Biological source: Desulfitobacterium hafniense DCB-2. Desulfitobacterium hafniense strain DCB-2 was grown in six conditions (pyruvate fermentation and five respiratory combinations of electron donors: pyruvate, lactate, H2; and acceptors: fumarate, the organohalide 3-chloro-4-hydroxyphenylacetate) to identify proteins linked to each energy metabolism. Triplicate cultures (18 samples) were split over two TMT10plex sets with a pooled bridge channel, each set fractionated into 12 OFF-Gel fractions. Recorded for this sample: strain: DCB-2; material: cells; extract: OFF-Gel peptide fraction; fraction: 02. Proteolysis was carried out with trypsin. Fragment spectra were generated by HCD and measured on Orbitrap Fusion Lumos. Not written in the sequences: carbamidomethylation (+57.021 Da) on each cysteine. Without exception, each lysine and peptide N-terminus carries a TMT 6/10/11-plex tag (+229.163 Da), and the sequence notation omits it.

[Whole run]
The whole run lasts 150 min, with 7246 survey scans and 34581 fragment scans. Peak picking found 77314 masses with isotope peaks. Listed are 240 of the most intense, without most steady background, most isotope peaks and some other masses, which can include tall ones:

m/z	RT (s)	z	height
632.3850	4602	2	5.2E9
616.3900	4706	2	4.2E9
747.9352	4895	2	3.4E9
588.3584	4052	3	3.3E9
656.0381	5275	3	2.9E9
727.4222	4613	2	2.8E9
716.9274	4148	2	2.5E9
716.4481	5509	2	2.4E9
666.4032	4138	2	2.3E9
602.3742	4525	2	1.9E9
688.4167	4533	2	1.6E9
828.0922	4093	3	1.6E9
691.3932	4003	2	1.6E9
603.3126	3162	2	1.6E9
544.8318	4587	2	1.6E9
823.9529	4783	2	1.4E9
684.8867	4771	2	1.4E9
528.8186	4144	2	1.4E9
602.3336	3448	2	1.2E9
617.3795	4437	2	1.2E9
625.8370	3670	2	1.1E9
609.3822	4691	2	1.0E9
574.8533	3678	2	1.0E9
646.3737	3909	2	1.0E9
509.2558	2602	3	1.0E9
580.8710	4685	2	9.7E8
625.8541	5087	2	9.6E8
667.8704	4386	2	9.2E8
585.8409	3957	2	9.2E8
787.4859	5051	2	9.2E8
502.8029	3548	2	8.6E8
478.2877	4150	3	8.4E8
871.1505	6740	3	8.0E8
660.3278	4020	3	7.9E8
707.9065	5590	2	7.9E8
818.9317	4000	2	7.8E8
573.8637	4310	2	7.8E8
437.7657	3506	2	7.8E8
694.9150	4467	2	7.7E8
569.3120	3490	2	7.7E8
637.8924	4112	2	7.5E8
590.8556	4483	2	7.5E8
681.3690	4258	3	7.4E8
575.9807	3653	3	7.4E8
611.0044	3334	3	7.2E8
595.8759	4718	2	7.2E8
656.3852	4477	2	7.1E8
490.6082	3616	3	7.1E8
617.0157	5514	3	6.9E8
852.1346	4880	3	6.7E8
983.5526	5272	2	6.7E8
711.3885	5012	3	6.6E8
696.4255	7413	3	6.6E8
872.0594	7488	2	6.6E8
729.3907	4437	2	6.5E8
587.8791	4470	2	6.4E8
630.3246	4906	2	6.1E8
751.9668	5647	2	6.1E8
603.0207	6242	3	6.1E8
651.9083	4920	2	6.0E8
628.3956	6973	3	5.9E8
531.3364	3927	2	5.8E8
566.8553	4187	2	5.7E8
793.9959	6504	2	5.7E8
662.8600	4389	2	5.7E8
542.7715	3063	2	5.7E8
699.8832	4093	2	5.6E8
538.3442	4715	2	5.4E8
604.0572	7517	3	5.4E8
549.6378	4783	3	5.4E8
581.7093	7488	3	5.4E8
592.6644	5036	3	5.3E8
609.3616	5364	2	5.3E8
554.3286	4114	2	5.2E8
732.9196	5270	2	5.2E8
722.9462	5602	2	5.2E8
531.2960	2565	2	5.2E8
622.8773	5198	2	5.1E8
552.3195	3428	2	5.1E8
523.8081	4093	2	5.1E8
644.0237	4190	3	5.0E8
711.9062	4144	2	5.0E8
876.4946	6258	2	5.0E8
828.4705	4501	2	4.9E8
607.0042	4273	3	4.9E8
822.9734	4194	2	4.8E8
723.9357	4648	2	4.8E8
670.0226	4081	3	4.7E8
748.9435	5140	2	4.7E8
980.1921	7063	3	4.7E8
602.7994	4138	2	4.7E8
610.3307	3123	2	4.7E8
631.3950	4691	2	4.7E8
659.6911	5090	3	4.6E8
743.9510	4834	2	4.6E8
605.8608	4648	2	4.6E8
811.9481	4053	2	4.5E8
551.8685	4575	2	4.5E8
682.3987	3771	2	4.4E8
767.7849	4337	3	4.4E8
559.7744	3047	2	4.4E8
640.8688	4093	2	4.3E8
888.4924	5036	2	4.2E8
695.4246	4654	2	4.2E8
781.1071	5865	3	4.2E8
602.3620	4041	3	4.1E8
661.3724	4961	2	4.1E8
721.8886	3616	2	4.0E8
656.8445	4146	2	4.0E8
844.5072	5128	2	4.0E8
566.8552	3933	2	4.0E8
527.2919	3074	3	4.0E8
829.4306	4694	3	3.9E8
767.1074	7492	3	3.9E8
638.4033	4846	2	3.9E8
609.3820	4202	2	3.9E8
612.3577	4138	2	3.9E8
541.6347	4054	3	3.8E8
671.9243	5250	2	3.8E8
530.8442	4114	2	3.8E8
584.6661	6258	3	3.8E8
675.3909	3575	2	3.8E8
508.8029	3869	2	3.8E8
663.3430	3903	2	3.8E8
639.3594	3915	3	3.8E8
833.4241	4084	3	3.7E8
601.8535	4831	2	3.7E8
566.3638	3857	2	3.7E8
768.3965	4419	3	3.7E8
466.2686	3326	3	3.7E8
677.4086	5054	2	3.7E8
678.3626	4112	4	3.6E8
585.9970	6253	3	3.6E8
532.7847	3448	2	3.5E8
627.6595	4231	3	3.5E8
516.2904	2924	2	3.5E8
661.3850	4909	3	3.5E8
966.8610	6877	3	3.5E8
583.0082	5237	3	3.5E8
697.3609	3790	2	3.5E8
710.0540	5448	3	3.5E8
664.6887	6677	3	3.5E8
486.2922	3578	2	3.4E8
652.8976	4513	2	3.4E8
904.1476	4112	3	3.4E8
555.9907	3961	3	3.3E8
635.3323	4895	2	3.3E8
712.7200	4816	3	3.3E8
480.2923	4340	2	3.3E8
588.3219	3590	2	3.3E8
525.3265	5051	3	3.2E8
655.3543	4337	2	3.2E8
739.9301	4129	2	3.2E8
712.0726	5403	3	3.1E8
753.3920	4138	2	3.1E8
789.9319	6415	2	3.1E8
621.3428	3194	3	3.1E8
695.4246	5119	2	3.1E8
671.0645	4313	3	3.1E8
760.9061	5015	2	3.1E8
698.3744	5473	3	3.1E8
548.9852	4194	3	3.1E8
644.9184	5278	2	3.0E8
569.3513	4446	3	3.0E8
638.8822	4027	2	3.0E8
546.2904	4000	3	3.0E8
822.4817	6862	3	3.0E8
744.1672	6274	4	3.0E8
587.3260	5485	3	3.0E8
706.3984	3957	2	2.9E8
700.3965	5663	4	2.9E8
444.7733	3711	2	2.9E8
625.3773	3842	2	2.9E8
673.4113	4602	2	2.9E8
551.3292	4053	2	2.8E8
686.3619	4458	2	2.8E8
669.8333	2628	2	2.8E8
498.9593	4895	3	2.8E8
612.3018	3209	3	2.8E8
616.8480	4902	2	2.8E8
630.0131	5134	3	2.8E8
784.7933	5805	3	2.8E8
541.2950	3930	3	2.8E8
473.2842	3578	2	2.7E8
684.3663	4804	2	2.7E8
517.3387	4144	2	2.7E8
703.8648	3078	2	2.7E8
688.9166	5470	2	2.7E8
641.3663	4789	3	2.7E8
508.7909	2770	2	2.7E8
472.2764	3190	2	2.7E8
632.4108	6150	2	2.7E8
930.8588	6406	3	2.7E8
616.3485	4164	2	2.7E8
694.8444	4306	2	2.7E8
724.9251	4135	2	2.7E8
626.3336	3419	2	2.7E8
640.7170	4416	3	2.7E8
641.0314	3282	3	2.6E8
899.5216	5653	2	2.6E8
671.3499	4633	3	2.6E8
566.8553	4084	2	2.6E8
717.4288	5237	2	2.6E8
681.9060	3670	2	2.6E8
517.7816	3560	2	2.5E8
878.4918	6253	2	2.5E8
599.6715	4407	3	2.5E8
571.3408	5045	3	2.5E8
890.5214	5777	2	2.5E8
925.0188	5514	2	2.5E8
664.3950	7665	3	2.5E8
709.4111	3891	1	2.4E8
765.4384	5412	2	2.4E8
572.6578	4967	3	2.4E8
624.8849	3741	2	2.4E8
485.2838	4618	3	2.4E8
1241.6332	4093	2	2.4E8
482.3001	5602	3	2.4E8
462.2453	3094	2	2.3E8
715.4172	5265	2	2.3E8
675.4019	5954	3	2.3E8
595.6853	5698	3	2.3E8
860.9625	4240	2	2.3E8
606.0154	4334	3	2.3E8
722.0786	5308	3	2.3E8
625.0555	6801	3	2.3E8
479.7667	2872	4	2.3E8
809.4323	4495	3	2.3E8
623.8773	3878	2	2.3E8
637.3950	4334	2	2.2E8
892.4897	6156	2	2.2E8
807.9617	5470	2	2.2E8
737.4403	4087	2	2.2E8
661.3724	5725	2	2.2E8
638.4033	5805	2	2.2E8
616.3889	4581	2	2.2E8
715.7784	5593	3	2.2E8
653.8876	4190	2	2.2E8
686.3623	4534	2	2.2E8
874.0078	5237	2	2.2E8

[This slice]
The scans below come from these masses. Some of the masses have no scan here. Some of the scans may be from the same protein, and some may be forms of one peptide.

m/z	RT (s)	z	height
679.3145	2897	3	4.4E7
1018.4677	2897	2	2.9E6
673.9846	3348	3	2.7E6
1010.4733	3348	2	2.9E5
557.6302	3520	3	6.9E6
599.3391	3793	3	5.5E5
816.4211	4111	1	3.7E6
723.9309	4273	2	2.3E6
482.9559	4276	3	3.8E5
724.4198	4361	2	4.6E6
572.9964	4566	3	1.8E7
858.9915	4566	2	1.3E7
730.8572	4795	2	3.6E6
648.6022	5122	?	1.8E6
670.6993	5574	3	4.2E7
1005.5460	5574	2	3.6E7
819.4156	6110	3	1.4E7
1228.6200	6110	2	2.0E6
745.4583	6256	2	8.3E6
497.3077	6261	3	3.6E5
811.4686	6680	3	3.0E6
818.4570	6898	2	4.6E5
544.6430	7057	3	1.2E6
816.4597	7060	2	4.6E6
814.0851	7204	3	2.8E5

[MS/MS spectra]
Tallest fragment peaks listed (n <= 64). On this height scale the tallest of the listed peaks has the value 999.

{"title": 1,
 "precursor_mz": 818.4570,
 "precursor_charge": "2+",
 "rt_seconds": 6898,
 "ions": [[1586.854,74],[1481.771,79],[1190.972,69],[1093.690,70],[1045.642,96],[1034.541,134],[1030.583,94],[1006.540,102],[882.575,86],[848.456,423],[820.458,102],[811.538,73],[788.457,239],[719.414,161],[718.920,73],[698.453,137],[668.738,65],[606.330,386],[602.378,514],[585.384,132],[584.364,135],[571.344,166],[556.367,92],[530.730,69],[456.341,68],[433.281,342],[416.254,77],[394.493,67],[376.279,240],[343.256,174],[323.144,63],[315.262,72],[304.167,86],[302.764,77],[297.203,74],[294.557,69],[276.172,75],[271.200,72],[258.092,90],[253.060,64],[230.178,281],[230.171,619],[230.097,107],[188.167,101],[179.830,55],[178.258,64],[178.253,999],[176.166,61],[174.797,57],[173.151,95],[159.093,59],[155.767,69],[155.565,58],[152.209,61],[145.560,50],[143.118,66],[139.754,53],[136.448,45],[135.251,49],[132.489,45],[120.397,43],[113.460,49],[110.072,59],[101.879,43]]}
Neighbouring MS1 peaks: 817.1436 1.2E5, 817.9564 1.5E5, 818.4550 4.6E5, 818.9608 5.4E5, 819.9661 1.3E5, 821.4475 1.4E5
Interpreted peaks: [(376.279, "y1 +K"), (602.378, "y3 +PE"), (788.457, "y4 +W"), (1030.583, "y6 +LE"), (416.254, "b1 +W"), (606.330, "b2 +W[+3.9949]"), (719.414, "b3 +L"), (848.456, "b4 +E"), (1034.541, "b5 +W"), (584.364, "y3-18"), (820.458, "a4"), (1006.540, "a5"), (159.093, "imm. W"), (230.171, "intact tag")]
Leading candidate: WW[+3.9949]LEWPEK (strong, 85%) / something unlisted (very weak, 15%)
From: 3-chloro-4-hydroxyphenylacetate reductive dehalogenase (cprA, P81594)

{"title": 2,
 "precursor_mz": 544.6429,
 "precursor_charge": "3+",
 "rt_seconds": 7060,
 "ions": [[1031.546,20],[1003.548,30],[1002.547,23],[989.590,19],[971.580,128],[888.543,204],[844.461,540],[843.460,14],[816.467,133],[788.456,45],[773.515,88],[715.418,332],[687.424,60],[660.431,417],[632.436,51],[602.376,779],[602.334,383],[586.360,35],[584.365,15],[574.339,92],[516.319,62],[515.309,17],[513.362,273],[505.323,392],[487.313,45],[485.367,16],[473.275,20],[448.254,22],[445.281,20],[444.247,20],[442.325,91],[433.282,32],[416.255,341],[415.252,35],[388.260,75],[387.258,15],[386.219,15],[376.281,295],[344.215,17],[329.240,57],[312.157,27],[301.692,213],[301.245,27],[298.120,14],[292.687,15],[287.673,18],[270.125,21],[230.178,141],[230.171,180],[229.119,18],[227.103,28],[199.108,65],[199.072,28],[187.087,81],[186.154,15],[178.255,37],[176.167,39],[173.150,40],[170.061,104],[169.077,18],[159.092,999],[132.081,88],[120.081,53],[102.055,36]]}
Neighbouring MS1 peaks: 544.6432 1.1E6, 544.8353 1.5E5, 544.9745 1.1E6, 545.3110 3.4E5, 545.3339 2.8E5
Compared with scan 1, the neutral mass is about 3.99 Da lighter. Recurring here: that scan's b1, y1, y3 and y4. Shifted by that mass: scan 1's b2 to 602.334, b3 to 715.418, b4 to 844.461.
Interpreted peaks: [(376.281, "y1 +K"), (505.323, "y2 +E"), (602.376, "y3 +P"), (301.692, "y3^2"), (788.456, "y4 +W"), (416.255, "b1 +W"), (602.334, "b2 +W"), (715.418, "b3 +L"), (844.461, "b4 +E"), (487.313, "y2-18"), (584.365, "y3-18"), (292.687, "y3-18^2"), (386.219, "y4-17^2"), (388.260, "a1"), (574.339, "a2"), (687.424, "a3"), (816.467, "a4"), (199.108, "internal-PE-28"), (227.103, "internal-PE"), (102.055, "imm. E"), (159.092, "imm. W"), (230.171, "intact tag")]
Leading candidate: WWLEWPEK (very strong, 99%)
From: 3-chloro-4-hydroxyphenylacetate reductive dehalogenase (cprA, P81594)

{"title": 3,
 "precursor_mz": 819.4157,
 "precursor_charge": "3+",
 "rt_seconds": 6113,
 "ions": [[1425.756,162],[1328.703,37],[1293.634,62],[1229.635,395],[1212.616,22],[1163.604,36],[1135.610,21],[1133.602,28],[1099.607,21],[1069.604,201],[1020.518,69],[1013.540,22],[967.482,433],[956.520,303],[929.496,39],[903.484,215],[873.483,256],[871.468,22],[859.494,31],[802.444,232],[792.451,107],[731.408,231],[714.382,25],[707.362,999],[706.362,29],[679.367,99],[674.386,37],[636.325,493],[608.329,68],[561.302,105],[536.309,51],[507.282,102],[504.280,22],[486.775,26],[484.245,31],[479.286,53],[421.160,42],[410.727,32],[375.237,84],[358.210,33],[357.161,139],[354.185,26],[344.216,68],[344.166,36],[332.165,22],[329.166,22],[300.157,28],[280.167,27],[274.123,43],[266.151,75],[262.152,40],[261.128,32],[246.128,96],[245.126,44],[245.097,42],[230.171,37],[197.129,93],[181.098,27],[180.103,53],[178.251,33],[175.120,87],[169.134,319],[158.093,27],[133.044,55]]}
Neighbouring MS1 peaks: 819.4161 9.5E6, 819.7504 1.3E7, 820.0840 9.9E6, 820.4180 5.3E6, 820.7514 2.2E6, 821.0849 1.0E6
Interpreted peaks: [(175.120, "y1 +R"), (262.152, "y2 +S"), (375.237, "y3 +L"), (504.280, "y4 +E"), (561.302, "y5 +G"), (674.386, "y6 +L"), (731.408, "y7 +G"), (802.444, "y8 +A"), (873.483, "y9 +A"), (1020.518, "y10 +M[+15.9949]"), (1133.602, "y11 +I"), (1293.634, "y12 +C"), (344.216, "b1 +N"), (507.282, "b2 +Y"), (636.325, "b3 +E"), (707.362, "b4 +A"), (967.482, "b6 +IM[+15.9949]"), (1163.604, "b8 +PV"), (158.093, "y1-17"), (245.126, "y2-17"), (358.210, "y3-17"), (714.382, "y7-17"), (956.520, "y10-64"), (1069.604, "y11-64"), (1229.635, "y12-64"), (1328.703, "y13-64"), (1425.756, "y14-64"), (903.484, "b6-64"), (1099.607, "b8-64"), (479.286, "a2"), (608.329, "a3"), (679.367, "a4"), (1135.610, "a8"), (169.134, "internal-PV-28"), (197.129, "internal-PV"), (245.097, "internal-M[+15.9949]P"), (246.128, "internal-CI-28"), (261.128, "internal-IM[+15.9949]"), (274.123, "internal-CI"), (300.157, "internal-LGE"), (332.165, "internal-AIM[+15.9949]"), (344.166, "internal-M[+15.9949]PV"), (357.161, "internal-PVC"), (421.160, "internal-CIM[+15.9949]"), (133.044, "imm. C(cam)"), (230.171, "intact tag")]
Leading candidate: NYEAIM[+15.9949]PVCIM[+15.9949]AAGLGELSR (very strong, 99%)
From: 3-chloro-4-hydroxyphenylacetate reductive dehalogenase (cprA, P81594)

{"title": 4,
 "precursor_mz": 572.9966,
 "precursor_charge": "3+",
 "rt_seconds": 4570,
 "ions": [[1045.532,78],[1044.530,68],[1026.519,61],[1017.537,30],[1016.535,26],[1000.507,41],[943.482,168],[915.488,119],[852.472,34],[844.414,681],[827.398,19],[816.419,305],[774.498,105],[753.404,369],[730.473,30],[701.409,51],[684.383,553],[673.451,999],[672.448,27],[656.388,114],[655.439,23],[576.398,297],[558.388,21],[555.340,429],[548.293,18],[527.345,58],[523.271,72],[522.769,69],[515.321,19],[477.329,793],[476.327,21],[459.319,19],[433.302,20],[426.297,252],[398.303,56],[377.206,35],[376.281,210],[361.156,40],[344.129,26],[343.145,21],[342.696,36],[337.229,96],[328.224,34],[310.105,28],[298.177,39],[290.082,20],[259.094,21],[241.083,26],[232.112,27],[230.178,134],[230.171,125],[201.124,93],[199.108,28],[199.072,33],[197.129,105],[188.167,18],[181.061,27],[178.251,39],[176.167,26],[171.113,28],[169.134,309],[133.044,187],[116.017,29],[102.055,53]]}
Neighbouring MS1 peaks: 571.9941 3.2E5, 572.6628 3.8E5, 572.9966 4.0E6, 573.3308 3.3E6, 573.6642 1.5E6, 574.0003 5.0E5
Interpreted peaks: [(376.281, "y1 +K"), (477.329, "y2 +T"), (576.398, "y3 +V"), (673.451, "y4 +P"), (337.229, "y4^2"), (774.498, "y5 +T"), (426.297, "b2 +PV"), (555.340, "b3 +E"), (684.383, "b4 +E"), (844.414, "b5 +C"), (943.482, "b6 +V"), (1044.530, "b7 +T"), (459.319, "y2-18"), (558.388, "y3-18"), (655.439, "y4-18"), (328.224, "y4-18^2"), (1026.519, "b7-18"), (398.303, "a2"), (527.345, "a3"), (656.388, "a4"), (816.419, "a5"), (915.488, "a6"), (1016.535, "a7"), (169.134, "internal-PV-28"), (171.113, "internal-TP-28"), (197.129, "internal-PV"), (199.108, "internal-TP"), (201.124, "internal-VT"), (241.083, "internal-EE-18"), (259.094, "internal-EE"), (290.082, "internal-EC"), (298.177, "internal-VTP"), (343.145, "internal-CVT-18"), (361.156, "internal-CVT"), (102.055, "imm. E"), (133.044, "imm. C(cam)"), (230.171, "intact tag"), (1017.537, "a7 M+1"), (1045.532, "b7 M+1")]
Leading candidate: PVEECVTPVTK (very strong, 99%)
From: 3-chloro-4-hydroxyphenylacetate reductive dehalogenase (cprA, P81594)

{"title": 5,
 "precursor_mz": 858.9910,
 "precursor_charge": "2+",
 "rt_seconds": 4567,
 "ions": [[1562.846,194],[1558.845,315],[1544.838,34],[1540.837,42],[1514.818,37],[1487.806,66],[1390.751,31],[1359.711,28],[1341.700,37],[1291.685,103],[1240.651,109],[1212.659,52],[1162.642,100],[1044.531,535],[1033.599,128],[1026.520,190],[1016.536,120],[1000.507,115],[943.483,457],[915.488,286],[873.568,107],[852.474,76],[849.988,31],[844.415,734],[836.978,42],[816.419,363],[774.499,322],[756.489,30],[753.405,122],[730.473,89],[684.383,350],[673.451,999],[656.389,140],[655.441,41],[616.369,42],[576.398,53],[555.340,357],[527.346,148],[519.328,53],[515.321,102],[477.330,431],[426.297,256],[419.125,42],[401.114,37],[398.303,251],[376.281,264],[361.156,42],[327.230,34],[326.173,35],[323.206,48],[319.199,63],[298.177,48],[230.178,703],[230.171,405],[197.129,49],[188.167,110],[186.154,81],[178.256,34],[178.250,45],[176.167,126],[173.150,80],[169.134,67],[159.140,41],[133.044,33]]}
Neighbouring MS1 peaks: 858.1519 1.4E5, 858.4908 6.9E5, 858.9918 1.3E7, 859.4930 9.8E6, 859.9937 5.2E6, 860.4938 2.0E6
Same neutral mass as scan 4, at another charge and at about the same time. Recurring here: that scan's b5, b6, b7, y1, y2, y3, y4 and y5.
Interpreted peaks: [(376.281, "y1 +K"), (477.330, "y2 +T"), (576.398, "y3 +V"), (673.451, "y4 +P"), (774.499, "y5 +T"), (873.568, "y6 +V"), (1033.599, "y7 +C"), (1162.642, "y8 +E"), (1291.685, "y9 +E"), (1390.751, "y10 +V"), (327.230, "b1 +P"), (426.297, "b2 +V"), (555.340, "b3 +E"), (684.383, "b4 +E"), (844.415, "b5 +C"), (943.483, "b6 +V"), (1044.531, "b7 +T"), (1240.651, "b9 +PV"), (1341.700, "b10 +T"), (655.441, "y4-18"), (756.489, "y5-18"), (1026.520, "b7-18"), (398.303, "a2"), (527.346, "a3"), (656.389, "a4"), (816.419, "a5"), (915.488, "a6"), (1016.536, "a7"), (1212.659, "a9"), (849.988, "precursor-18^2"), (169.134, "internal-PV-28"), (197.129, "internal-PV"), (298.177, "internal-VTP"), (361.156, "internal-CVT"), (401.114, "internal-EEC-18"), (419.125, "internal-EEC"), (133.044, "imm. C(cam)"), (230.171, "intact tag")]
Leading candidate: PVEECVTPVTK (very strong, 99%)
From: 3-chloro-4-hydroxyphenylacetate reductive dehalogenase (cprA, P81594)

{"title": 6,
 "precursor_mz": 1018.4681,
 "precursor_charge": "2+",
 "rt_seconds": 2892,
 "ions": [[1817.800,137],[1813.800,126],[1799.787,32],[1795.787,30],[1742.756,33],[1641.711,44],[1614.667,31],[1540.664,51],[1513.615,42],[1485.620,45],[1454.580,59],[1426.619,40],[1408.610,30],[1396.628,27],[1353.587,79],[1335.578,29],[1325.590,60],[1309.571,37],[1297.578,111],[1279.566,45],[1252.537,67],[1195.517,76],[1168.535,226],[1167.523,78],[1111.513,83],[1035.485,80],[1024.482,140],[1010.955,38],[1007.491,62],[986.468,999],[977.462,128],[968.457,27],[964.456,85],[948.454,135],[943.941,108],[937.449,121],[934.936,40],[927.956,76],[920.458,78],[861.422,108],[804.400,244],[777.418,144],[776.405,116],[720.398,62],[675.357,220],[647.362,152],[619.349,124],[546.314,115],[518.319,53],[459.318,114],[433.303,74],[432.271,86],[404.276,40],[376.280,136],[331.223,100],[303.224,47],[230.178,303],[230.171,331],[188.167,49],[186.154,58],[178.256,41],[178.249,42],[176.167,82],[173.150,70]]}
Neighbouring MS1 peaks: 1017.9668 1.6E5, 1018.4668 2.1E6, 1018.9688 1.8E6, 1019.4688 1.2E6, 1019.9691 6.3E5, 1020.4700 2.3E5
Interpreted peaks: [(376.280, "y1 +K"), (331.223, "b1 +T"), (432.271, "b2 +T"), (546.314, "b3 +N"), (675.357, "b4 +E"), (804.400, "b5 +E"), (861.422, "b6 +G"), (948.454, "b7 +S"), (1035.485, "b8 +S"), (1195.517, "b9 +C"), (1252.537, "b10 +G"), (1353.587, "b11 +T"), (1513.615, "b12 +C"), (459.318, "y2-64"), (619.349, "y3-64"), (720.398, "y4-64"), (777.418, "y5-64"), (937.449, "y6-64"), (1024.482, "y7-64"), (1111.513, "y8-64"), (1168.535, "y9-64"), (1297.578, "y10-64"), (1426.619, "y11-64"), (1540.664, "y12-64"), (1641.711, "y13-64"), (1335.578, "b11-18"), (303.224, "a1"), (404.276, "a2"), (518.319, "a3"), (647.362, "a4"), (776.405, "a5"), (920.458, "a7"), (1007.491, "a8"), (1167.523, "a9"), (1325.590, "a11"), (1485.620, "a12"), (986.468, "precursor-64^2"), (230.171, "intact tag")]
Leading candidate: TTNEEGSSCGTCM[+15.9949]K (very strong, 99%)
From: 3-chloro-4-hydroxyphenylacetate reductive dehalogenase (cprA, P81594)

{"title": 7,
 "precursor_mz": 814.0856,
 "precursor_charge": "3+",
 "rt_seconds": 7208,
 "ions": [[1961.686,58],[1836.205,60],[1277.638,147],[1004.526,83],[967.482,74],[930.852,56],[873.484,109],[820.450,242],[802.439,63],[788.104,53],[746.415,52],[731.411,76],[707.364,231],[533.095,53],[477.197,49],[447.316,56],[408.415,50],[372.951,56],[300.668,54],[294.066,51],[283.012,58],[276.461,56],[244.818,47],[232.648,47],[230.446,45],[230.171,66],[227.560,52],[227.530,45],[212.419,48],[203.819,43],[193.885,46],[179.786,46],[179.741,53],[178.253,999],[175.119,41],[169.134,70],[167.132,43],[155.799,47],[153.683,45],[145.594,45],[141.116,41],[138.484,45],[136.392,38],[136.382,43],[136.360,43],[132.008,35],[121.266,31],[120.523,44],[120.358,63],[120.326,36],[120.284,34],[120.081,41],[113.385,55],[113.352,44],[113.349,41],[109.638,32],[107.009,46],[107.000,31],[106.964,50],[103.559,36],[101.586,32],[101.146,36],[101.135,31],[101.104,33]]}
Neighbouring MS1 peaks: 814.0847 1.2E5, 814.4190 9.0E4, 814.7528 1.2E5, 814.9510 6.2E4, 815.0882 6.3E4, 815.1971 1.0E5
Compared with scan 3, this peptide measures about 15.99 Da lighter. Recurring here: that scan's b4, b6, y1, y7, y8 and y9. Moved by the same mass: that scan's y10 to 1004.526, y12 to 1277.638.
Interpreted peaks: [(175.119, "y1 +R"), (731.411, "y7"), (802.439, "y8 +A"), (873.484, "y9 +A"), (1004.526, "y10 +M"), (1277.638, "y12 +CI"), (707.364, "b4"), (820.450, "b5 +I"), (967.482, "b6 +M[+15.9949]"), (230.171, "intact tag")]
Leading candidate: NYEAIM[+15.9949]PVCIMAAGLGELSR (strong, 90%)
From: 3-chloro-4-hydroxyphenylacetate reductive dehalogenase (cprA, P81594)

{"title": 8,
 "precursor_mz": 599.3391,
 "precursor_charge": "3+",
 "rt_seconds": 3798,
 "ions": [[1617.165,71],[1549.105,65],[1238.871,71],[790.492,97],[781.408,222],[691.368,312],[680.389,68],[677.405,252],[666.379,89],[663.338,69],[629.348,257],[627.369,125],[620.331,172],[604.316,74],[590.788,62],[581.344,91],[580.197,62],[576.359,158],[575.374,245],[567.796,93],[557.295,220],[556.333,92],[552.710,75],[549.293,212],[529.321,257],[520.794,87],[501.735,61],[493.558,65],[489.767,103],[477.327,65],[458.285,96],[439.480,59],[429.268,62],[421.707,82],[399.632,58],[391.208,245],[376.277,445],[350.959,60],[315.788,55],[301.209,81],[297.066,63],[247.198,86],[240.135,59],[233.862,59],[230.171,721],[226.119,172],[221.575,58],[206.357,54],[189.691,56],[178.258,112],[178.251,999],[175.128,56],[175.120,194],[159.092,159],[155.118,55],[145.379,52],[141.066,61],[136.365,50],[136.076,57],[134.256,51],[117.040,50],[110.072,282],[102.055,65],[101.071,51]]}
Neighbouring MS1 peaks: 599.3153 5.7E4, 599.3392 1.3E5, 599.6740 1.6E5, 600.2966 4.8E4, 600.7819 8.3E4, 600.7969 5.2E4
Interpreted peaks: [(376.277, "y1 +K"), (576.359, "y3 +AE"), (677.405, "y4 +T"), (790.492, "y5 +L"), (458.285, "b2 +EV"), (529.321, "b3 +A"), (666.379, "b4 +H"), (781.408, "b5 +D"), (391.208, "b5^2"), (101.071, "imm. Q"), (102.055, "imm. E"), (110.072, "imm. H"), (230.171, "intact tag")]
Leading candidate: EVAHDPQLTAEK (very strong, 99%)
From: Uroporphyrinogen decarboxylase (URO-D) domain-containing protein (Dhaf_0534, B8FUV5)

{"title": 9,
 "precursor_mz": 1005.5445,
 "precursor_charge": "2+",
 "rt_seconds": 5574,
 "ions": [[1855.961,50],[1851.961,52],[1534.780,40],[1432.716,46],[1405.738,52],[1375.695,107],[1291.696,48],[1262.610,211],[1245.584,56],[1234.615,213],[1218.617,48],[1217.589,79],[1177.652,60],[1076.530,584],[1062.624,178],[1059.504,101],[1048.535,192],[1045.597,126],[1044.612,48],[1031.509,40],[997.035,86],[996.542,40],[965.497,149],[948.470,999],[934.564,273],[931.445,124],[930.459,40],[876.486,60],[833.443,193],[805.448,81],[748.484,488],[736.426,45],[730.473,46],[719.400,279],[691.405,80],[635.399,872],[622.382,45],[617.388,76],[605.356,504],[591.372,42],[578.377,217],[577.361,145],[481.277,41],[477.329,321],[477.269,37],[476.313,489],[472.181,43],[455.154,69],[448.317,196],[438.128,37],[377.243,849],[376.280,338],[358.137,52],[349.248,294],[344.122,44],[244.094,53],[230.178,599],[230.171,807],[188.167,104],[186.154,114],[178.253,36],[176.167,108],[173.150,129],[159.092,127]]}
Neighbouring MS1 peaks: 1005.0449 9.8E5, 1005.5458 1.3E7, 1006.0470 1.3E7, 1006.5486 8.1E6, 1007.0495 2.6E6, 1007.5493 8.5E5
Interpreted peaks: [(376.280, "y1 +K"), (477.329, "y2 +T"), (578.377, "y3 +T"), (635.399, "y4 +G"), (748.484, "y5 +L"), (934.564, "y6 +W"), (1062.624, "y7 +Q"), (1177.652, "y8 +D"), (1291.696, "y9 +N"), (1405.738, "y10 +N"), (1534.780, "y11 +E"), (377.243, "b1 +F"), (476.313, "b2 +V"), (605.356, "b3 +E"), (719.400, "b4 +N"), (833.443, "b5 +N"), (948.470, "b6 +D"), (1076.530, "b7 +Q"), (1262.610, "b8 +W"), (1375.695, "b9 +L"), (1432.716, "b10 +G"), (617.388, "y4-18"), (730.473, "y5-18"), (1044.612, "y7-18"), (1045.597, "y7-17"), (930.459, "b6-18"), (931.445, "b6-17"), (1059.504, "b7-17"), (1245.584, "b8-17"), (349.248, "a1"), (448.317, "a2"), (577.361, "a3"), (691.405, "a4"), (805.448, "a5"), (1048.535, "a7"), (1234.615, "a8"), (996.542, "precursor-18^2"), (997.035, "precursor-17^2"), (244.094, "internal-EN"), (344.122, "internal-NND"), (358.137, "internal-ENN"), (472.181, "internal-NNDQ"), (159.092, "imm. W"), (230.171, "intact tag")]
Leading candidate: FVENNDQWLGTTK (very strong, 99%)
From: 3-chloro-4-hydroxyphenylacetate reductive dehalogenase (cprA, P81594)

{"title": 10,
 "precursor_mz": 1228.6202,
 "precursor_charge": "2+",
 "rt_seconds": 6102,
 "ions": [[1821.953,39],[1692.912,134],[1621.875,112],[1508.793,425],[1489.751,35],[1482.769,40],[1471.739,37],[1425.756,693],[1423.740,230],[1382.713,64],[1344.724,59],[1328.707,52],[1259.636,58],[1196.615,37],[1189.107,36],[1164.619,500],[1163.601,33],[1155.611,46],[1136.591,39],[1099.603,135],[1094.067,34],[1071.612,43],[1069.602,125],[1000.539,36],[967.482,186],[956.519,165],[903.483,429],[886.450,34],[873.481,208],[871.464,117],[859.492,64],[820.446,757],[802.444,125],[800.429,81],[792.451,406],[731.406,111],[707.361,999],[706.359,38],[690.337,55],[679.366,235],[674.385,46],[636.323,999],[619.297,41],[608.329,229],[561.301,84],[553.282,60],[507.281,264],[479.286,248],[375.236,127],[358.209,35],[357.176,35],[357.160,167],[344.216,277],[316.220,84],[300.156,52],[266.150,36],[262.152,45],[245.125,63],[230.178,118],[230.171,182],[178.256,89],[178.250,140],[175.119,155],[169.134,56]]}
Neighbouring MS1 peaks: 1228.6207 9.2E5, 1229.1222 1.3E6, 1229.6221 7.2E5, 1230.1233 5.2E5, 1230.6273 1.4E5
Same neutral mass as scan 3, at another charge and at about the same time. Recurring here: that scan's y1, y2, y3, y5, y6, y7, y8 and y9.
Interpreted peaks: [(175.119, "y1 +R"), (262.152, "y2 +S"), (375.236, "y3 +L"), (561.301, "y5 +GE"), (674.385, "y6 +L"), (731.406, "y7 +G"), (802.444, "y8 +A"), (873.481, "y9 +A"), (1489.751, "y14"), (344.216, "b1 +N"), (507.281, "b2 +Y"), (636.323, "b3 +E"), (707.361, "b4 +A"), (820.446, "b5 +I"), (967.482, "b6 +M[+15.9949]"), (1163.601, "b8 +PV"), (245.125, "y2-17"), (358.209, "y3-17"), (956.519, "y10-64"), (1069.602, "y11-64"), (1328.707, "y13-64"), (1425.756, "y14-64"), (1471.739, "y14-18"), (619.297, "b3-17"), (690.337, "b4-17"), (903.483, "b6-64"), (1000.539, "b7-64"), (1099.603, "b8-64"), (1259.636, "b9-64"), (316.220, "a1"), (479.286, "a2"), (608.329, "a3"), (679.366, "a4"), (792.451, "a5"), (1196.615, "precursor-64^2"), (300.156, "internal-LGE"), (357.160, "internal-PVC"), (357.176, "internal-GLGE"), (230.171, "intact tag")]
Leading candidate: NYEAIM[+15.9949]PVCIM[+15.9949]AAGLGELSR (very strong, 99%)
From: 3-chloro-4-hydroxyphenylacetate reductive dehalogenase (cprA, P81594)

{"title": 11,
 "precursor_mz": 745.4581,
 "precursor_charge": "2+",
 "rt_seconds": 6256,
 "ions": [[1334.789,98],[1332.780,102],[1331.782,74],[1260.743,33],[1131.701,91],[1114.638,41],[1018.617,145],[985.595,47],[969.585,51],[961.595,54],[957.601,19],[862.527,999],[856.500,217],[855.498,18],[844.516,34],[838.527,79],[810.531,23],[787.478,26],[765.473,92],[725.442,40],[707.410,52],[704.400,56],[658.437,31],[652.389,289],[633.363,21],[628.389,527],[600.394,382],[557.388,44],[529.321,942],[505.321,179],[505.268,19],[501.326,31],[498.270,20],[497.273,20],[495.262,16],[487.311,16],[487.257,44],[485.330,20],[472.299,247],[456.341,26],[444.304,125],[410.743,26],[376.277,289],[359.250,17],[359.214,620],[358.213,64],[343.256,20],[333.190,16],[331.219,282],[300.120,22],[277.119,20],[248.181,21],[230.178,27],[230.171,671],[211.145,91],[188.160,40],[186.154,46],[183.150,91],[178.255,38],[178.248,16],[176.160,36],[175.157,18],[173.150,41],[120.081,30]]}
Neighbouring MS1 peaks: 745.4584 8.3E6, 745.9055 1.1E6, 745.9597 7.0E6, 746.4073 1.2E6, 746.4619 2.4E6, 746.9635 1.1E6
Interpreted peaks: [(376.277, "y1 +K"), (505.321, "y2 +E"), (652.389, "y3 +F"), (765.473, "y4 +L"), (862.527, "y5 +P"), (961.595, "y6 +V"), (1018.617, "y7 +G"), (1131.701, "y8 +I"), (359.214, "b1 +E"), (472.299, "b2 +I"), (529.321, "b3 +G"), (628.389, "b4 +V"), (725.442, "b5 +P"), (838.527, "b6 +L"), (985.595, "b7 +F"), (1114.638, "b8 +E"), (359.250, "y1-17"), (487.311, "y2-18"), (844.516, "y5-18"), (331.219, "a1"), (444.304, "a2"), (501.326, "a3"), (600.394, "a4"), (810.531, "a6"), (957.601, "a7"), (183.150, "internal-PL-28"), (211.145, "internal-PL"), (277.119, "internal-FE"), (358.213, "internal-PLF"), (487.257, "internal-PLFE"), (120.081, "imm. F"), (230.171, "intact tag")]
Leading candidate: EIGVPLFEK (very strong, 99%)
From: Transcriptional regulator, LysR family (Dhaf_0620, B8FV40)

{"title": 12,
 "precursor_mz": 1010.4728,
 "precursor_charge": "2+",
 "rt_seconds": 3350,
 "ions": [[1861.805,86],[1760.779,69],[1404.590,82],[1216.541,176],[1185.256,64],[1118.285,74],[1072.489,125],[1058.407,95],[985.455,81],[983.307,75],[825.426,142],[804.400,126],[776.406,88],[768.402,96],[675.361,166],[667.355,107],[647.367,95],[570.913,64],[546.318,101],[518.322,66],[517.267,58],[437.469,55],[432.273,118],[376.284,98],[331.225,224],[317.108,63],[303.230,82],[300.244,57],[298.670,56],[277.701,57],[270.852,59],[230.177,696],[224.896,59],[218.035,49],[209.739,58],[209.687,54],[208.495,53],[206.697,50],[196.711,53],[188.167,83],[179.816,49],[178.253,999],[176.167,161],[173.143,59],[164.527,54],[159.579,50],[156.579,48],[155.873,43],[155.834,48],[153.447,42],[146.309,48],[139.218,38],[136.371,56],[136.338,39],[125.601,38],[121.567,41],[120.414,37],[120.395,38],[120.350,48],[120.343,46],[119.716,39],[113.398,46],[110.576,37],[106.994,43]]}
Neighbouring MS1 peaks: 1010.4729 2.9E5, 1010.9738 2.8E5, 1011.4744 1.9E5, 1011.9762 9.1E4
Compared with scan 6, this peptide measures about 15.99 Da lighter. Recurring here: that scan's b1, b2, b3, b4, b5 and y1.
Interpreted peaks: [(376.284, "y1 +K"), (667.355, "y3 +CM"), (768.402, "y4 +T"), (825.426, "y5 +G"), (985.455, "y6 +C"), (1072.489, "y7 +S"), (1216.541, "y9 +GS"), (331.225, "b1 +T"), (432.273, "b2 +T"), (546.318, "b3 +N"), (675.361, "b4 +E"), (804.400, "b5 +E"), (303.230, "a1"), (518.322, "a3"), (647.367, "a4"), (776.406, "a5")]
Leading candidate: TTNEEGSSCGTCMK (strong, 90%)
From: 3-chloro-4-hydroxyphenylacetate reductive dehalogenase (cprA, P81594)

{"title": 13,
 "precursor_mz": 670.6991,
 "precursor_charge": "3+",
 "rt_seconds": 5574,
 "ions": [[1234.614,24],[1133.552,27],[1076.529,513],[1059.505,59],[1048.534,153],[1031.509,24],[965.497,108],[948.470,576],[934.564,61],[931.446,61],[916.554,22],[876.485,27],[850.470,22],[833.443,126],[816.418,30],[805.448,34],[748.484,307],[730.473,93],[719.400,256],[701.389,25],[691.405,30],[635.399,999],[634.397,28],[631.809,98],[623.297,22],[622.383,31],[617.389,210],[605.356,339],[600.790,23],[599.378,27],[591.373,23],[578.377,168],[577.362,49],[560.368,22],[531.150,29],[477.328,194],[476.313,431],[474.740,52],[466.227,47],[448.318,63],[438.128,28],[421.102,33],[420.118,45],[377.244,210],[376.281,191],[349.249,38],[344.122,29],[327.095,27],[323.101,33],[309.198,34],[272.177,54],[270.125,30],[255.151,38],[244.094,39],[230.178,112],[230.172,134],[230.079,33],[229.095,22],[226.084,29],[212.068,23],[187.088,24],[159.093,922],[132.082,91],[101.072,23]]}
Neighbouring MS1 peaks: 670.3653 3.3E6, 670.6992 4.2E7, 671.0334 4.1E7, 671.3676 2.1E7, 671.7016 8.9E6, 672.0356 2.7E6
Same neutral mass as scan 9, in a different charge state and at about the same time. Shared peaks include scan 9's b6, b7, y1, y2, y3, y4, y5 and y6.
Interpreted peaks: [(376.281, "y1 +K"), (477.328, "y2 +T"), (578.377, "y3 +T"), (635.399, "y4 +G"), (748.484, "y5 +L"), (934.564, "y6 +W"), (377.244, "b1 +F"), (476.313, "b2 +V"), (605.356, "b3 +E"), (719.400, "b4 +N"), (833.443, "b5 +N"), (948.470, "b6 +D"), (1076.529, "b7 +Q"), (560.368, "y3-18"), (617.389, "y4-18"), (309.198, "y4-18^2"), (730.473, "y5-18"), (916.554, "y6-18"), (701.389, "b4-18"), (816.418, "b5-17"), (931.446, "b6-17"), (1059.505, "b7-17"), (349.249, "a1"), (448.318, "a2"), (577.362, "a3"), (691.405, "a4"), (805.448, "a5"), (1048.534, "a7"), (226.084, "internal-EN-18"), (229.095, "internal-NN"), (230.079, "internal-ND"), (244.094, "internal-EN"), (344.122, "internal-NND"), (101.072, "imm. Q"), (159.093, "imm. W"), (230.172, "intact tag")]
Leading candidate: FVENNDQWLGTTK (very strong, 99%)
From: 3-chloro-4-hydroxyphenylacetate reductive dehalogenase (cprA, P81594)

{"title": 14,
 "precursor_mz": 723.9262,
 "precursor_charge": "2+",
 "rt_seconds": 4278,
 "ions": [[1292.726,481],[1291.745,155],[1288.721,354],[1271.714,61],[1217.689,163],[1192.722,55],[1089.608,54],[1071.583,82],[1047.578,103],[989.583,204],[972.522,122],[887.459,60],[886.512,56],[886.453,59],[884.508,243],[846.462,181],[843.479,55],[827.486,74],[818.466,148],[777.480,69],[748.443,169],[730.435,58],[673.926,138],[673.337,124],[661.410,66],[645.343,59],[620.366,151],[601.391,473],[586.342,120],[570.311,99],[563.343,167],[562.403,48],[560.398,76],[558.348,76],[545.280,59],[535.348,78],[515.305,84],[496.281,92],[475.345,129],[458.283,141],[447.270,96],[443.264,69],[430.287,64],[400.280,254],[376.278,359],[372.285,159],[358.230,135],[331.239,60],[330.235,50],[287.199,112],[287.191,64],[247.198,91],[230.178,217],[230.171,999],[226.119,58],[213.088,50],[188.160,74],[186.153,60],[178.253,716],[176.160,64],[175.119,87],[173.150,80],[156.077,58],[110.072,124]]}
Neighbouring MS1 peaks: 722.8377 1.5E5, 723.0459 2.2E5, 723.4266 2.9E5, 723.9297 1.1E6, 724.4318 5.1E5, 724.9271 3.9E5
Interpreted peaks: [(376.278, "y1 +K"), (601.391, "y3 +PQ"), (730.435, "y4 +E"), (827.486, "y5 +P"), (884.508, "y6 +G"), (1047.578, "y7 +Y"), (287.191, "b1 +G"), (400.280, "b2 +L"), (563.343, "b3 +Y"), (620.366, "b4 +G"), (846.462, "b6 +PE"), (1071.583, "b8 +PQ"), (372.285, "a2"), (535.348, "a3"), (818.466, "a6"), (230.171, "intact tag")]
Leading candidate: GLYGPEPQK (very strong, 99%)
From: 3-chloro-4-hydroxyphenylacetate reductive dehalogenase (cprA, P81594)

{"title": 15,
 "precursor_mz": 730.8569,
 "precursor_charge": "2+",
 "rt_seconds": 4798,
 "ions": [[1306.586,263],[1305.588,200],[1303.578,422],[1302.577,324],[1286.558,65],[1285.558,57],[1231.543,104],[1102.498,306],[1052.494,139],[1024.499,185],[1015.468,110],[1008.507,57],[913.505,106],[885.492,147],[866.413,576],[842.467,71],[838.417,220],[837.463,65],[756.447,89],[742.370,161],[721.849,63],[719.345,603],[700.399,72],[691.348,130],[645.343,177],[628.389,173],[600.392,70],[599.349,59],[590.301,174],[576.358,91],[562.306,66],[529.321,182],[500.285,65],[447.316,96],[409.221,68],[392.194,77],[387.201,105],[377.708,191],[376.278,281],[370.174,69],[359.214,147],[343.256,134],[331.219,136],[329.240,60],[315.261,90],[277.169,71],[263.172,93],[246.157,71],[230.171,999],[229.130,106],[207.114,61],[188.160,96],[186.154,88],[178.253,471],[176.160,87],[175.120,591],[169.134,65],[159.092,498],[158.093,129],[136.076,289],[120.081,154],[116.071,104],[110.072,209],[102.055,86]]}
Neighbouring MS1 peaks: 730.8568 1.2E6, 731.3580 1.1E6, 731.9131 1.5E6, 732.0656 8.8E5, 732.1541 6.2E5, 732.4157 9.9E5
Interpreted peaks: [(175.120, "y1 +R"), (246.157, "y2 +A"), (409.221, "y3 +Y"), (742.370, "y5 +FW"), (1015.468, "y8 +GSE"), (1102.498, "y9 +S"), (359.214, "b1 +E"), (590.301, "b4 +SGS"), (719.345, "b5 +E"), (866.413, "b6 +F"), (1052.494, "b7 +W"), (158.093, "y1-17"), (229.130, "y2-17"), (392.194, "y3-17"), (331.219, "a1"), (562.306, "a4"), (691.348, "a5"), (838.417, "a6"), (1024.499, "a7"), (721.849, "precursor-18^2"), (102.055, "imm. E"), (120.081, "imm. F"), (136.076, "imm. Y"), (159.092, "imm. W"), (230.171, "intact tag")]
Leading candidate: ESGSEFWYAR (very strong, 99%)
From: DNA-damage-inducible protein D (Dhaf_4089, B8FT82)

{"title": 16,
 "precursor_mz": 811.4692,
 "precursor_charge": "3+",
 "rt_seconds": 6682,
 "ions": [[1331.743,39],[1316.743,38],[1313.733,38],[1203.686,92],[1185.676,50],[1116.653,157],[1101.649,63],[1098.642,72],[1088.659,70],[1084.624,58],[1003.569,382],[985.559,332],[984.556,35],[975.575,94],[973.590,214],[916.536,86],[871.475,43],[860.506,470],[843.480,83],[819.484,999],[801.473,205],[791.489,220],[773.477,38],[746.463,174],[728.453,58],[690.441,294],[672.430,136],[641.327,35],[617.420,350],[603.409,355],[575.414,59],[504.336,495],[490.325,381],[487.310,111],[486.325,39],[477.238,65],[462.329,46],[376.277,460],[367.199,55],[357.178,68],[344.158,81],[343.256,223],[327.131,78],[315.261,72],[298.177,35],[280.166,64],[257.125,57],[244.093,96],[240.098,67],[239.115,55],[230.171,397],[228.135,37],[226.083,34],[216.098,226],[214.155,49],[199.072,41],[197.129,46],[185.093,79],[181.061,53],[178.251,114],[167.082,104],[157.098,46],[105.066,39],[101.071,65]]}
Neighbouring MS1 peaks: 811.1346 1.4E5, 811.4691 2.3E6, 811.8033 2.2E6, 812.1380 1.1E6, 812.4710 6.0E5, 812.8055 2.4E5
Interpreted peaks: [(376.277, "y1 +K"), (504.336, "y2 +Q"), (617.420, "y3 +L"), (746.463, "y4 +E"), (860.506, "y5 +N"), (973.590, "y6 +I"), (1101.649, "y7 +Q"), (1316.743, "y9 +SQ"), (343.256, "b1 +L"), (490.325, "b2 +F"), (603.409, "b3 +I"), (690.441, "b4 +S"), (819.484, "b5 +E"), (916.536, "b6 +P"), (1003.569, "b7 +S"), (1116.653, "b8 +I"), (1203.686, "b9 +S"), (1331.743, "b10 +Q"), (486.325, "y2-18"), (487.310, "y2-17"), (728.453, "y4-18"), (843.480, "y5-17"), (1084.624, "y7-17"), (672.430, "b4-18"), (801.473, "b5-18"), (985.559, "b7-18"), (1098.642, "b8-18"), (1185.676, "b9-18"), (1313.733, "b10-18"), (315.261, "a1"), (462.329, "a2"), (575.414, "a3"), (791.489, "a5"), (975.575, "a7"), (1088.659, "a8"), (157.098, "internal-PS-28"), (167.082, "internal-PS-18"), (185.093, "internal-PS"), (216.098, "internal-SQ"), (226.083, "internal-NE-18"), (228.135, "internal-IN"), (244.093, "internal-NE"), (257.125, "internal-QQ"), (280.166, "internal-PSI-18"), (298.177, "internal-PSI"), (344.158, "internal-SQQ"), (357.178, "internal-INE"), (477.238, "internal-FISE"), (641.327, "internal-PSISQQ"), (101.071, "imm. Q"), (230.171, "intact tag")]
Leading candidate: LFISEPSISQQINELQK (very strong, 99%)
From: Transcriptional regulator, LysR family (Dhaf_0620, B8FV40)

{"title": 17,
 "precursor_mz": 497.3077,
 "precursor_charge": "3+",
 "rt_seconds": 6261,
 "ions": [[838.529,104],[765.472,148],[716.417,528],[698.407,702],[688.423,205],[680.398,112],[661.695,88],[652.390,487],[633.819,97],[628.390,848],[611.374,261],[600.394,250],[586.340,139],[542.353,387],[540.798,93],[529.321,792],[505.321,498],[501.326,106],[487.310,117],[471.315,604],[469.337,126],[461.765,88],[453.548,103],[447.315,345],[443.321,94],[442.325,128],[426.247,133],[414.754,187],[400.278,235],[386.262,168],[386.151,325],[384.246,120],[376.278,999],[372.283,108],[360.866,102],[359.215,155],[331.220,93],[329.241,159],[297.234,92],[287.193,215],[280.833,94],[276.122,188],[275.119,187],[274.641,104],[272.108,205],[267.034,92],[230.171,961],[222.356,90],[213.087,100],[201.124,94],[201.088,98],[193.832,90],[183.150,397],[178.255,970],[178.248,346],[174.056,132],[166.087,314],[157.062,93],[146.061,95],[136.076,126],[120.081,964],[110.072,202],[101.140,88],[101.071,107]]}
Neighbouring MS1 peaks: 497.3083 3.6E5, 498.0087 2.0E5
The same neutral mass as scan 11, in a different charge state and at about the same time. Recurring here: scan 11's b1, b3, b4, b6, y1, y2, y3 and y4.
Interpreted peaks: [(376.278, "y1 +K"), (505.321, "y2 +E"), (652.390, "y3 +F"), (765.472, "y4 +L"), (359.215, "b1 +E"), (529.321, "b3 +IG"), (628.390, "b4 +V"), (838.529, "b6 +PL"), (487.310, "y2-18"), (331.220, "a1"), (501.326, "a3"), (600.394, "a4"), (120.081, "imm. F"), (230.171, "intact tag")]
Leading candidate: EIGVPLFEK (very strong, 99%)
From: Transcriptional regulator, LysR family (Dhaf_0620, B8FV40)

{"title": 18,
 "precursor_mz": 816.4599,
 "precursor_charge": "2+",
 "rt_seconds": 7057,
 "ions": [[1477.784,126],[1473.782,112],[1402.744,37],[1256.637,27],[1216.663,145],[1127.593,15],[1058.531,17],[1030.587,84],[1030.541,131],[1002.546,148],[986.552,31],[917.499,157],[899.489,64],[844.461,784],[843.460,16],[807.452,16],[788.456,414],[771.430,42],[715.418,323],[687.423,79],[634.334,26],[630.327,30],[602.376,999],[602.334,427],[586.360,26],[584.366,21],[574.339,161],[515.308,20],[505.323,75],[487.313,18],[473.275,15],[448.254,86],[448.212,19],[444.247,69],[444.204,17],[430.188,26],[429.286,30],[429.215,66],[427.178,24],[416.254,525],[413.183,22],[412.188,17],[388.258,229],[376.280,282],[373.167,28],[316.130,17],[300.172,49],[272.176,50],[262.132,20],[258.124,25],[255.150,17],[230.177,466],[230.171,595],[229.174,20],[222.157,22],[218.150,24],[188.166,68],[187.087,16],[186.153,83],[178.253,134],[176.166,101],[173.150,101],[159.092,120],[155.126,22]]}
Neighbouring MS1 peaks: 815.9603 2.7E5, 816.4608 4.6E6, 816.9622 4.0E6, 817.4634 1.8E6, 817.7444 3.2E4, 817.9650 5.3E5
The same neutral mass as scan 2, at another charge and at about the same time. Shared peaks include scan 2's b1, b2, b3, b4, y1, y2, y3 and y4.
Interpreted peaks: [(376.280, "y1 +K"), (505.323, "y2 +E"), (602.376, "y3 +P"), (788.456, "y4 +W"), (917.499, "y5 +E"), (1030.587, "y6 +L"), (1216.663, "y7 +W"), (416.254, "b1 +W"), (602.334, "b2 +W"), (715.418, "b3 +L"), (844.461, "b4 +E"), (1030.541, "b5 +W"), (1127.593, "b6 +P"), (1256.637, "b7 +E"), (487.313, "y2-18"), (584.366, "y3-18"), (771.430, "y4-17"), (899.489, "y5-18"), (388.258, "a1"), (574.339, "a2"), (687.423, "a3"), (1002.546, "a5"), (807.452, "precursor-18^2"), (272.176, "internal-WL-28"), (300.172, "internal-WL"), (316.130, "internal-EW"), (413.183, "internal-EWP"), (429.215, "internal-WLE"), (159.092, "imm. W"), (230.171, "intact tag")]
Leading candidate: WWLEWPEK (very strong, 99%)
From: 3-chloro-4-hydroxyphenylacetate reductive dehalogenase (cprA, P81594)

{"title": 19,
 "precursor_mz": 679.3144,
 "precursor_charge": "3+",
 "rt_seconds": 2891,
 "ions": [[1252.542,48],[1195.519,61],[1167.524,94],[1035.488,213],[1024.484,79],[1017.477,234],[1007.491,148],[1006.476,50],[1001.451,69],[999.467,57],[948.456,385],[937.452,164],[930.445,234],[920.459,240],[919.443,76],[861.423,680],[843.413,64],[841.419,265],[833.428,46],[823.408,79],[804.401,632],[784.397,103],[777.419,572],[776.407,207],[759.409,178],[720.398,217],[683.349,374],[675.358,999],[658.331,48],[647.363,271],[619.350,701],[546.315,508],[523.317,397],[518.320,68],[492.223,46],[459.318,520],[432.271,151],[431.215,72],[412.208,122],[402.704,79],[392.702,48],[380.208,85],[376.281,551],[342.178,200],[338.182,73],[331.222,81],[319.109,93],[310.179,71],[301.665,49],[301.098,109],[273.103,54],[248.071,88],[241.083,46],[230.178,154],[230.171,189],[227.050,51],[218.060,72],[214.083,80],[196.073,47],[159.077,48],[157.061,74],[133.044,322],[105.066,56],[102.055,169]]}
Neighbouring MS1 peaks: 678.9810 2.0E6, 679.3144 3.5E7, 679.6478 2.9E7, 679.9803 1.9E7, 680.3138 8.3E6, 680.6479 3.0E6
Same neutral mass as scan 6, at another charge and at about the same time. Shared peaks include that scan's b4, b5, b6, b7, b8, b9, b10 and y1.
Interpreted peaks: [(376.281, "y1 +K"), (523.317, "y2 +M[+15.9949]"), (683.349, "y3 +C"), (342.178, "y3^2"), (784.397, "y4 +T"), (392.702, "y4^2"), (841.419, "y5 +G"), (1001.451, "y6 +C"), (331.222, "b1 +T"), (432.271, "b2 +T"), (546.315, "b3 +N"), (675.358, "b4 +E"), (804.401, "b5 +E"), (861.423, "b6 +G"), (948.456, "b7 +S"), (1035.488, "b8 +S"), (1195.519, "b9 +C"), (1252.542, "b10 +G"), (459.318, "y2-64"), (619.350, "y3-64"), (310.179, "y3-64^2"), (720.398, "y4-64"), (777.419, "y5-64"), (823.408, "y5-18"), (412.208, "y5-18^2"), (937.452, "y6-64"), (492.223, "y6-18^2"), (1024.484, "y7-64"), (658.331, "b4-17"), (843.413, "b6-18"), (930.445, "b7-18"), (1017.477, "b8-18"), (518.320, "a3"), (647.363, "a4"), (776.407, "a5"), (833.428, "a6"), (920.459, "a7"), (1007.491, "a8"), (1167.524, "a9"), (159.077, "internal-GT"), (218.060, "internal-CG"), (248.071, "internal-SC"), (301.098, "internal-CGT-18"), (319.109, "internal-CGT"), (102.055, "imm. E"), (133.044, "imm. C(cam)"), (230.171, "intact tag")]
Leading candidate: TTNEEGSSCGTCM[+15.9949]K (very strong, 99%)
From: 3-chloro-4-hydroxyphenylacetate reductive dehalogenase (cprA, P81594)

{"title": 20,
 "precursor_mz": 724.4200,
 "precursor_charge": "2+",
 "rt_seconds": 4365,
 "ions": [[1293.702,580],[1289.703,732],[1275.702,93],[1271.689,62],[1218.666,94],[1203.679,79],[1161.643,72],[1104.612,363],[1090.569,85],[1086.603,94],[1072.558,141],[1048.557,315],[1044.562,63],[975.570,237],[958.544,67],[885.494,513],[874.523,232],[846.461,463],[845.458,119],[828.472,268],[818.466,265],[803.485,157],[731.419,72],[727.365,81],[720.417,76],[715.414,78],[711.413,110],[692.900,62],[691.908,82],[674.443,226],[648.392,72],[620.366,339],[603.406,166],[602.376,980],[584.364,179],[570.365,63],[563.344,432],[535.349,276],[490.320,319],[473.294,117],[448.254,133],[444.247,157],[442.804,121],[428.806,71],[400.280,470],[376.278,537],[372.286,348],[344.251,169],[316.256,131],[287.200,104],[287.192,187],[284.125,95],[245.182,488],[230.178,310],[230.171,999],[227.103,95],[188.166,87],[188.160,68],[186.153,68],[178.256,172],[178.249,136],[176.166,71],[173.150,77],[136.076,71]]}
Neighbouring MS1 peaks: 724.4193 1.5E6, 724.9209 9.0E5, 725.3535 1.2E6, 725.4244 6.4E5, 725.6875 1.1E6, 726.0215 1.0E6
Relative to scan 14, this peptide measures about 0.99 Da heavier. Shared peaks include that scan's b1, b2, b3, b4, b6 and y1. Moved by the same mass: that scan's b8 to 1072.558, y3 to 602.376, y4 to 731.419, y5 to 828.472, y6 to 885.494.
Interpreted peaks: [(376.278, "y1 +K"), (602.376, "y3 +PQ[+0.9840]"), (731.419, "y4 +E"), (828.472, "y5 +P"), (885.494, "y6 +G"), (1048.557, "y7 +Y"), (1161.643, "y8 +L"), (287.192, "b1 +G"), (400.280, "b2 +L"), (563.344, "b3 +Y"), (620.366, "b4 +G"), (846.461, "b6 +PE"), (1072.558, "b8 +PQ[+0.9840]"), (584.364, "y3-18"), (372.286, "a2"), (535.349, "a3"), (818.466, "a6"), (1044.562, "a8"), (715.414, "precursor-18^2"), (284.125, "internal-GPE"), (136.076, "imm. Y"), (230.171, "intact tag")]
Leading candidate: GLYGPEPQ[+0.9840]K (very strong, 98%)
From: 3-chloro-4-hydroxyphenylacetate reductive dehalogenase (cprA, P81594)

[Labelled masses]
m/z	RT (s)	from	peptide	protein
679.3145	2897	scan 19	TTNEEGSSCGTCM[+15.9949]K	cprA
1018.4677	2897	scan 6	TTNEEGSSCGTCM[+15.9949]K	cprA
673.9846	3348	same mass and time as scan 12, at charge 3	TTNEEGSSCGTCMK	cprA
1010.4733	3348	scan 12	TTNEEGSSCGTCMK	cprA
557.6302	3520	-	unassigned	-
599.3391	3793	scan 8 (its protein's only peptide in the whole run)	EVAHDPQLTAEK	Uroporphyrinogen decarboxylase (URO-D) domain-containing protein (B8FUV5) (rests on one peptide)
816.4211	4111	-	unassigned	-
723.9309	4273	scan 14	GLYGPEPQK	cprA
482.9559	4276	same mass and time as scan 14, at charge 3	GLYGPEPQK	cprA
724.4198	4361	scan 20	GLYGPEPQ[+0.9840]K	cprA
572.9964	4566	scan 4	PVEECVTPVTK	cprA
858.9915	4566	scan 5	PVEECVTPVTK	cprA
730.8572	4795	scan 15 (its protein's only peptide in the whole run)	ESGSEFWYAR	DNA-damage-inducible protein D (B8FT82) (rests on one peptide)
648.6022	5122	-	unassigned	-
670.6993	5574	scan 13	FVENNDQWLGTTK	cprA
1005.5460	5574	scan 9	FVENNDQWLGTTK	cprA
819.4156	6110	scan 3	NYEAIM[+15.9949]PVCIM[+15.9949]AAGLGELSR	cprA
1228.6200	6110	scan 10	NYEAIM[+15.9949]PVCIM[+15.9949]AAGLGELSR	cprA
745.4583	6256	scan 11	EIGVPLFEK	Transcriptional regulator, LysR family (B8FV40)
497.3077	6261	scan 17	EIGVPLFEK	Transcriptional regulator, LysR family (B8FV40)
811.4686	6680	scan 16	LFISEPSISQQINELQK	Transcriptional regulator, LysR family (B8FV40)
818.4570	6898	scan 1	WW[+3.9949]LEWPEK	cprA
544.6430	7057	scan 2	WWLEWPEK	cprA
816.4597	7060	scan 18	WWLEWPEK	cprA
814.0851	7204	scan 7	NYEAIM[+15.9949]PVCIMAAGLGELSR	cprA

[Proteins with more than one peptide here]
- Scans 1, 2, 3, 4, 5, 6, 7, 9, 10, 12, 13, 14, 18, 19 and 20: 6 peptides of 3-chloro-4-hydroxyphenylacetate reductive dehalogenase (cprA, P81594). These scans cover residues 72-84, 105-113, 199-209, 272-291, 372-385 and 434-441 of its 445 residues.
- Scans 11, 16 and 17: 2 peptides of Transcriptional regulator, LysR family (Dhaf_0620, B8FV40). These scans cover residues 25-50 of its 301 residues.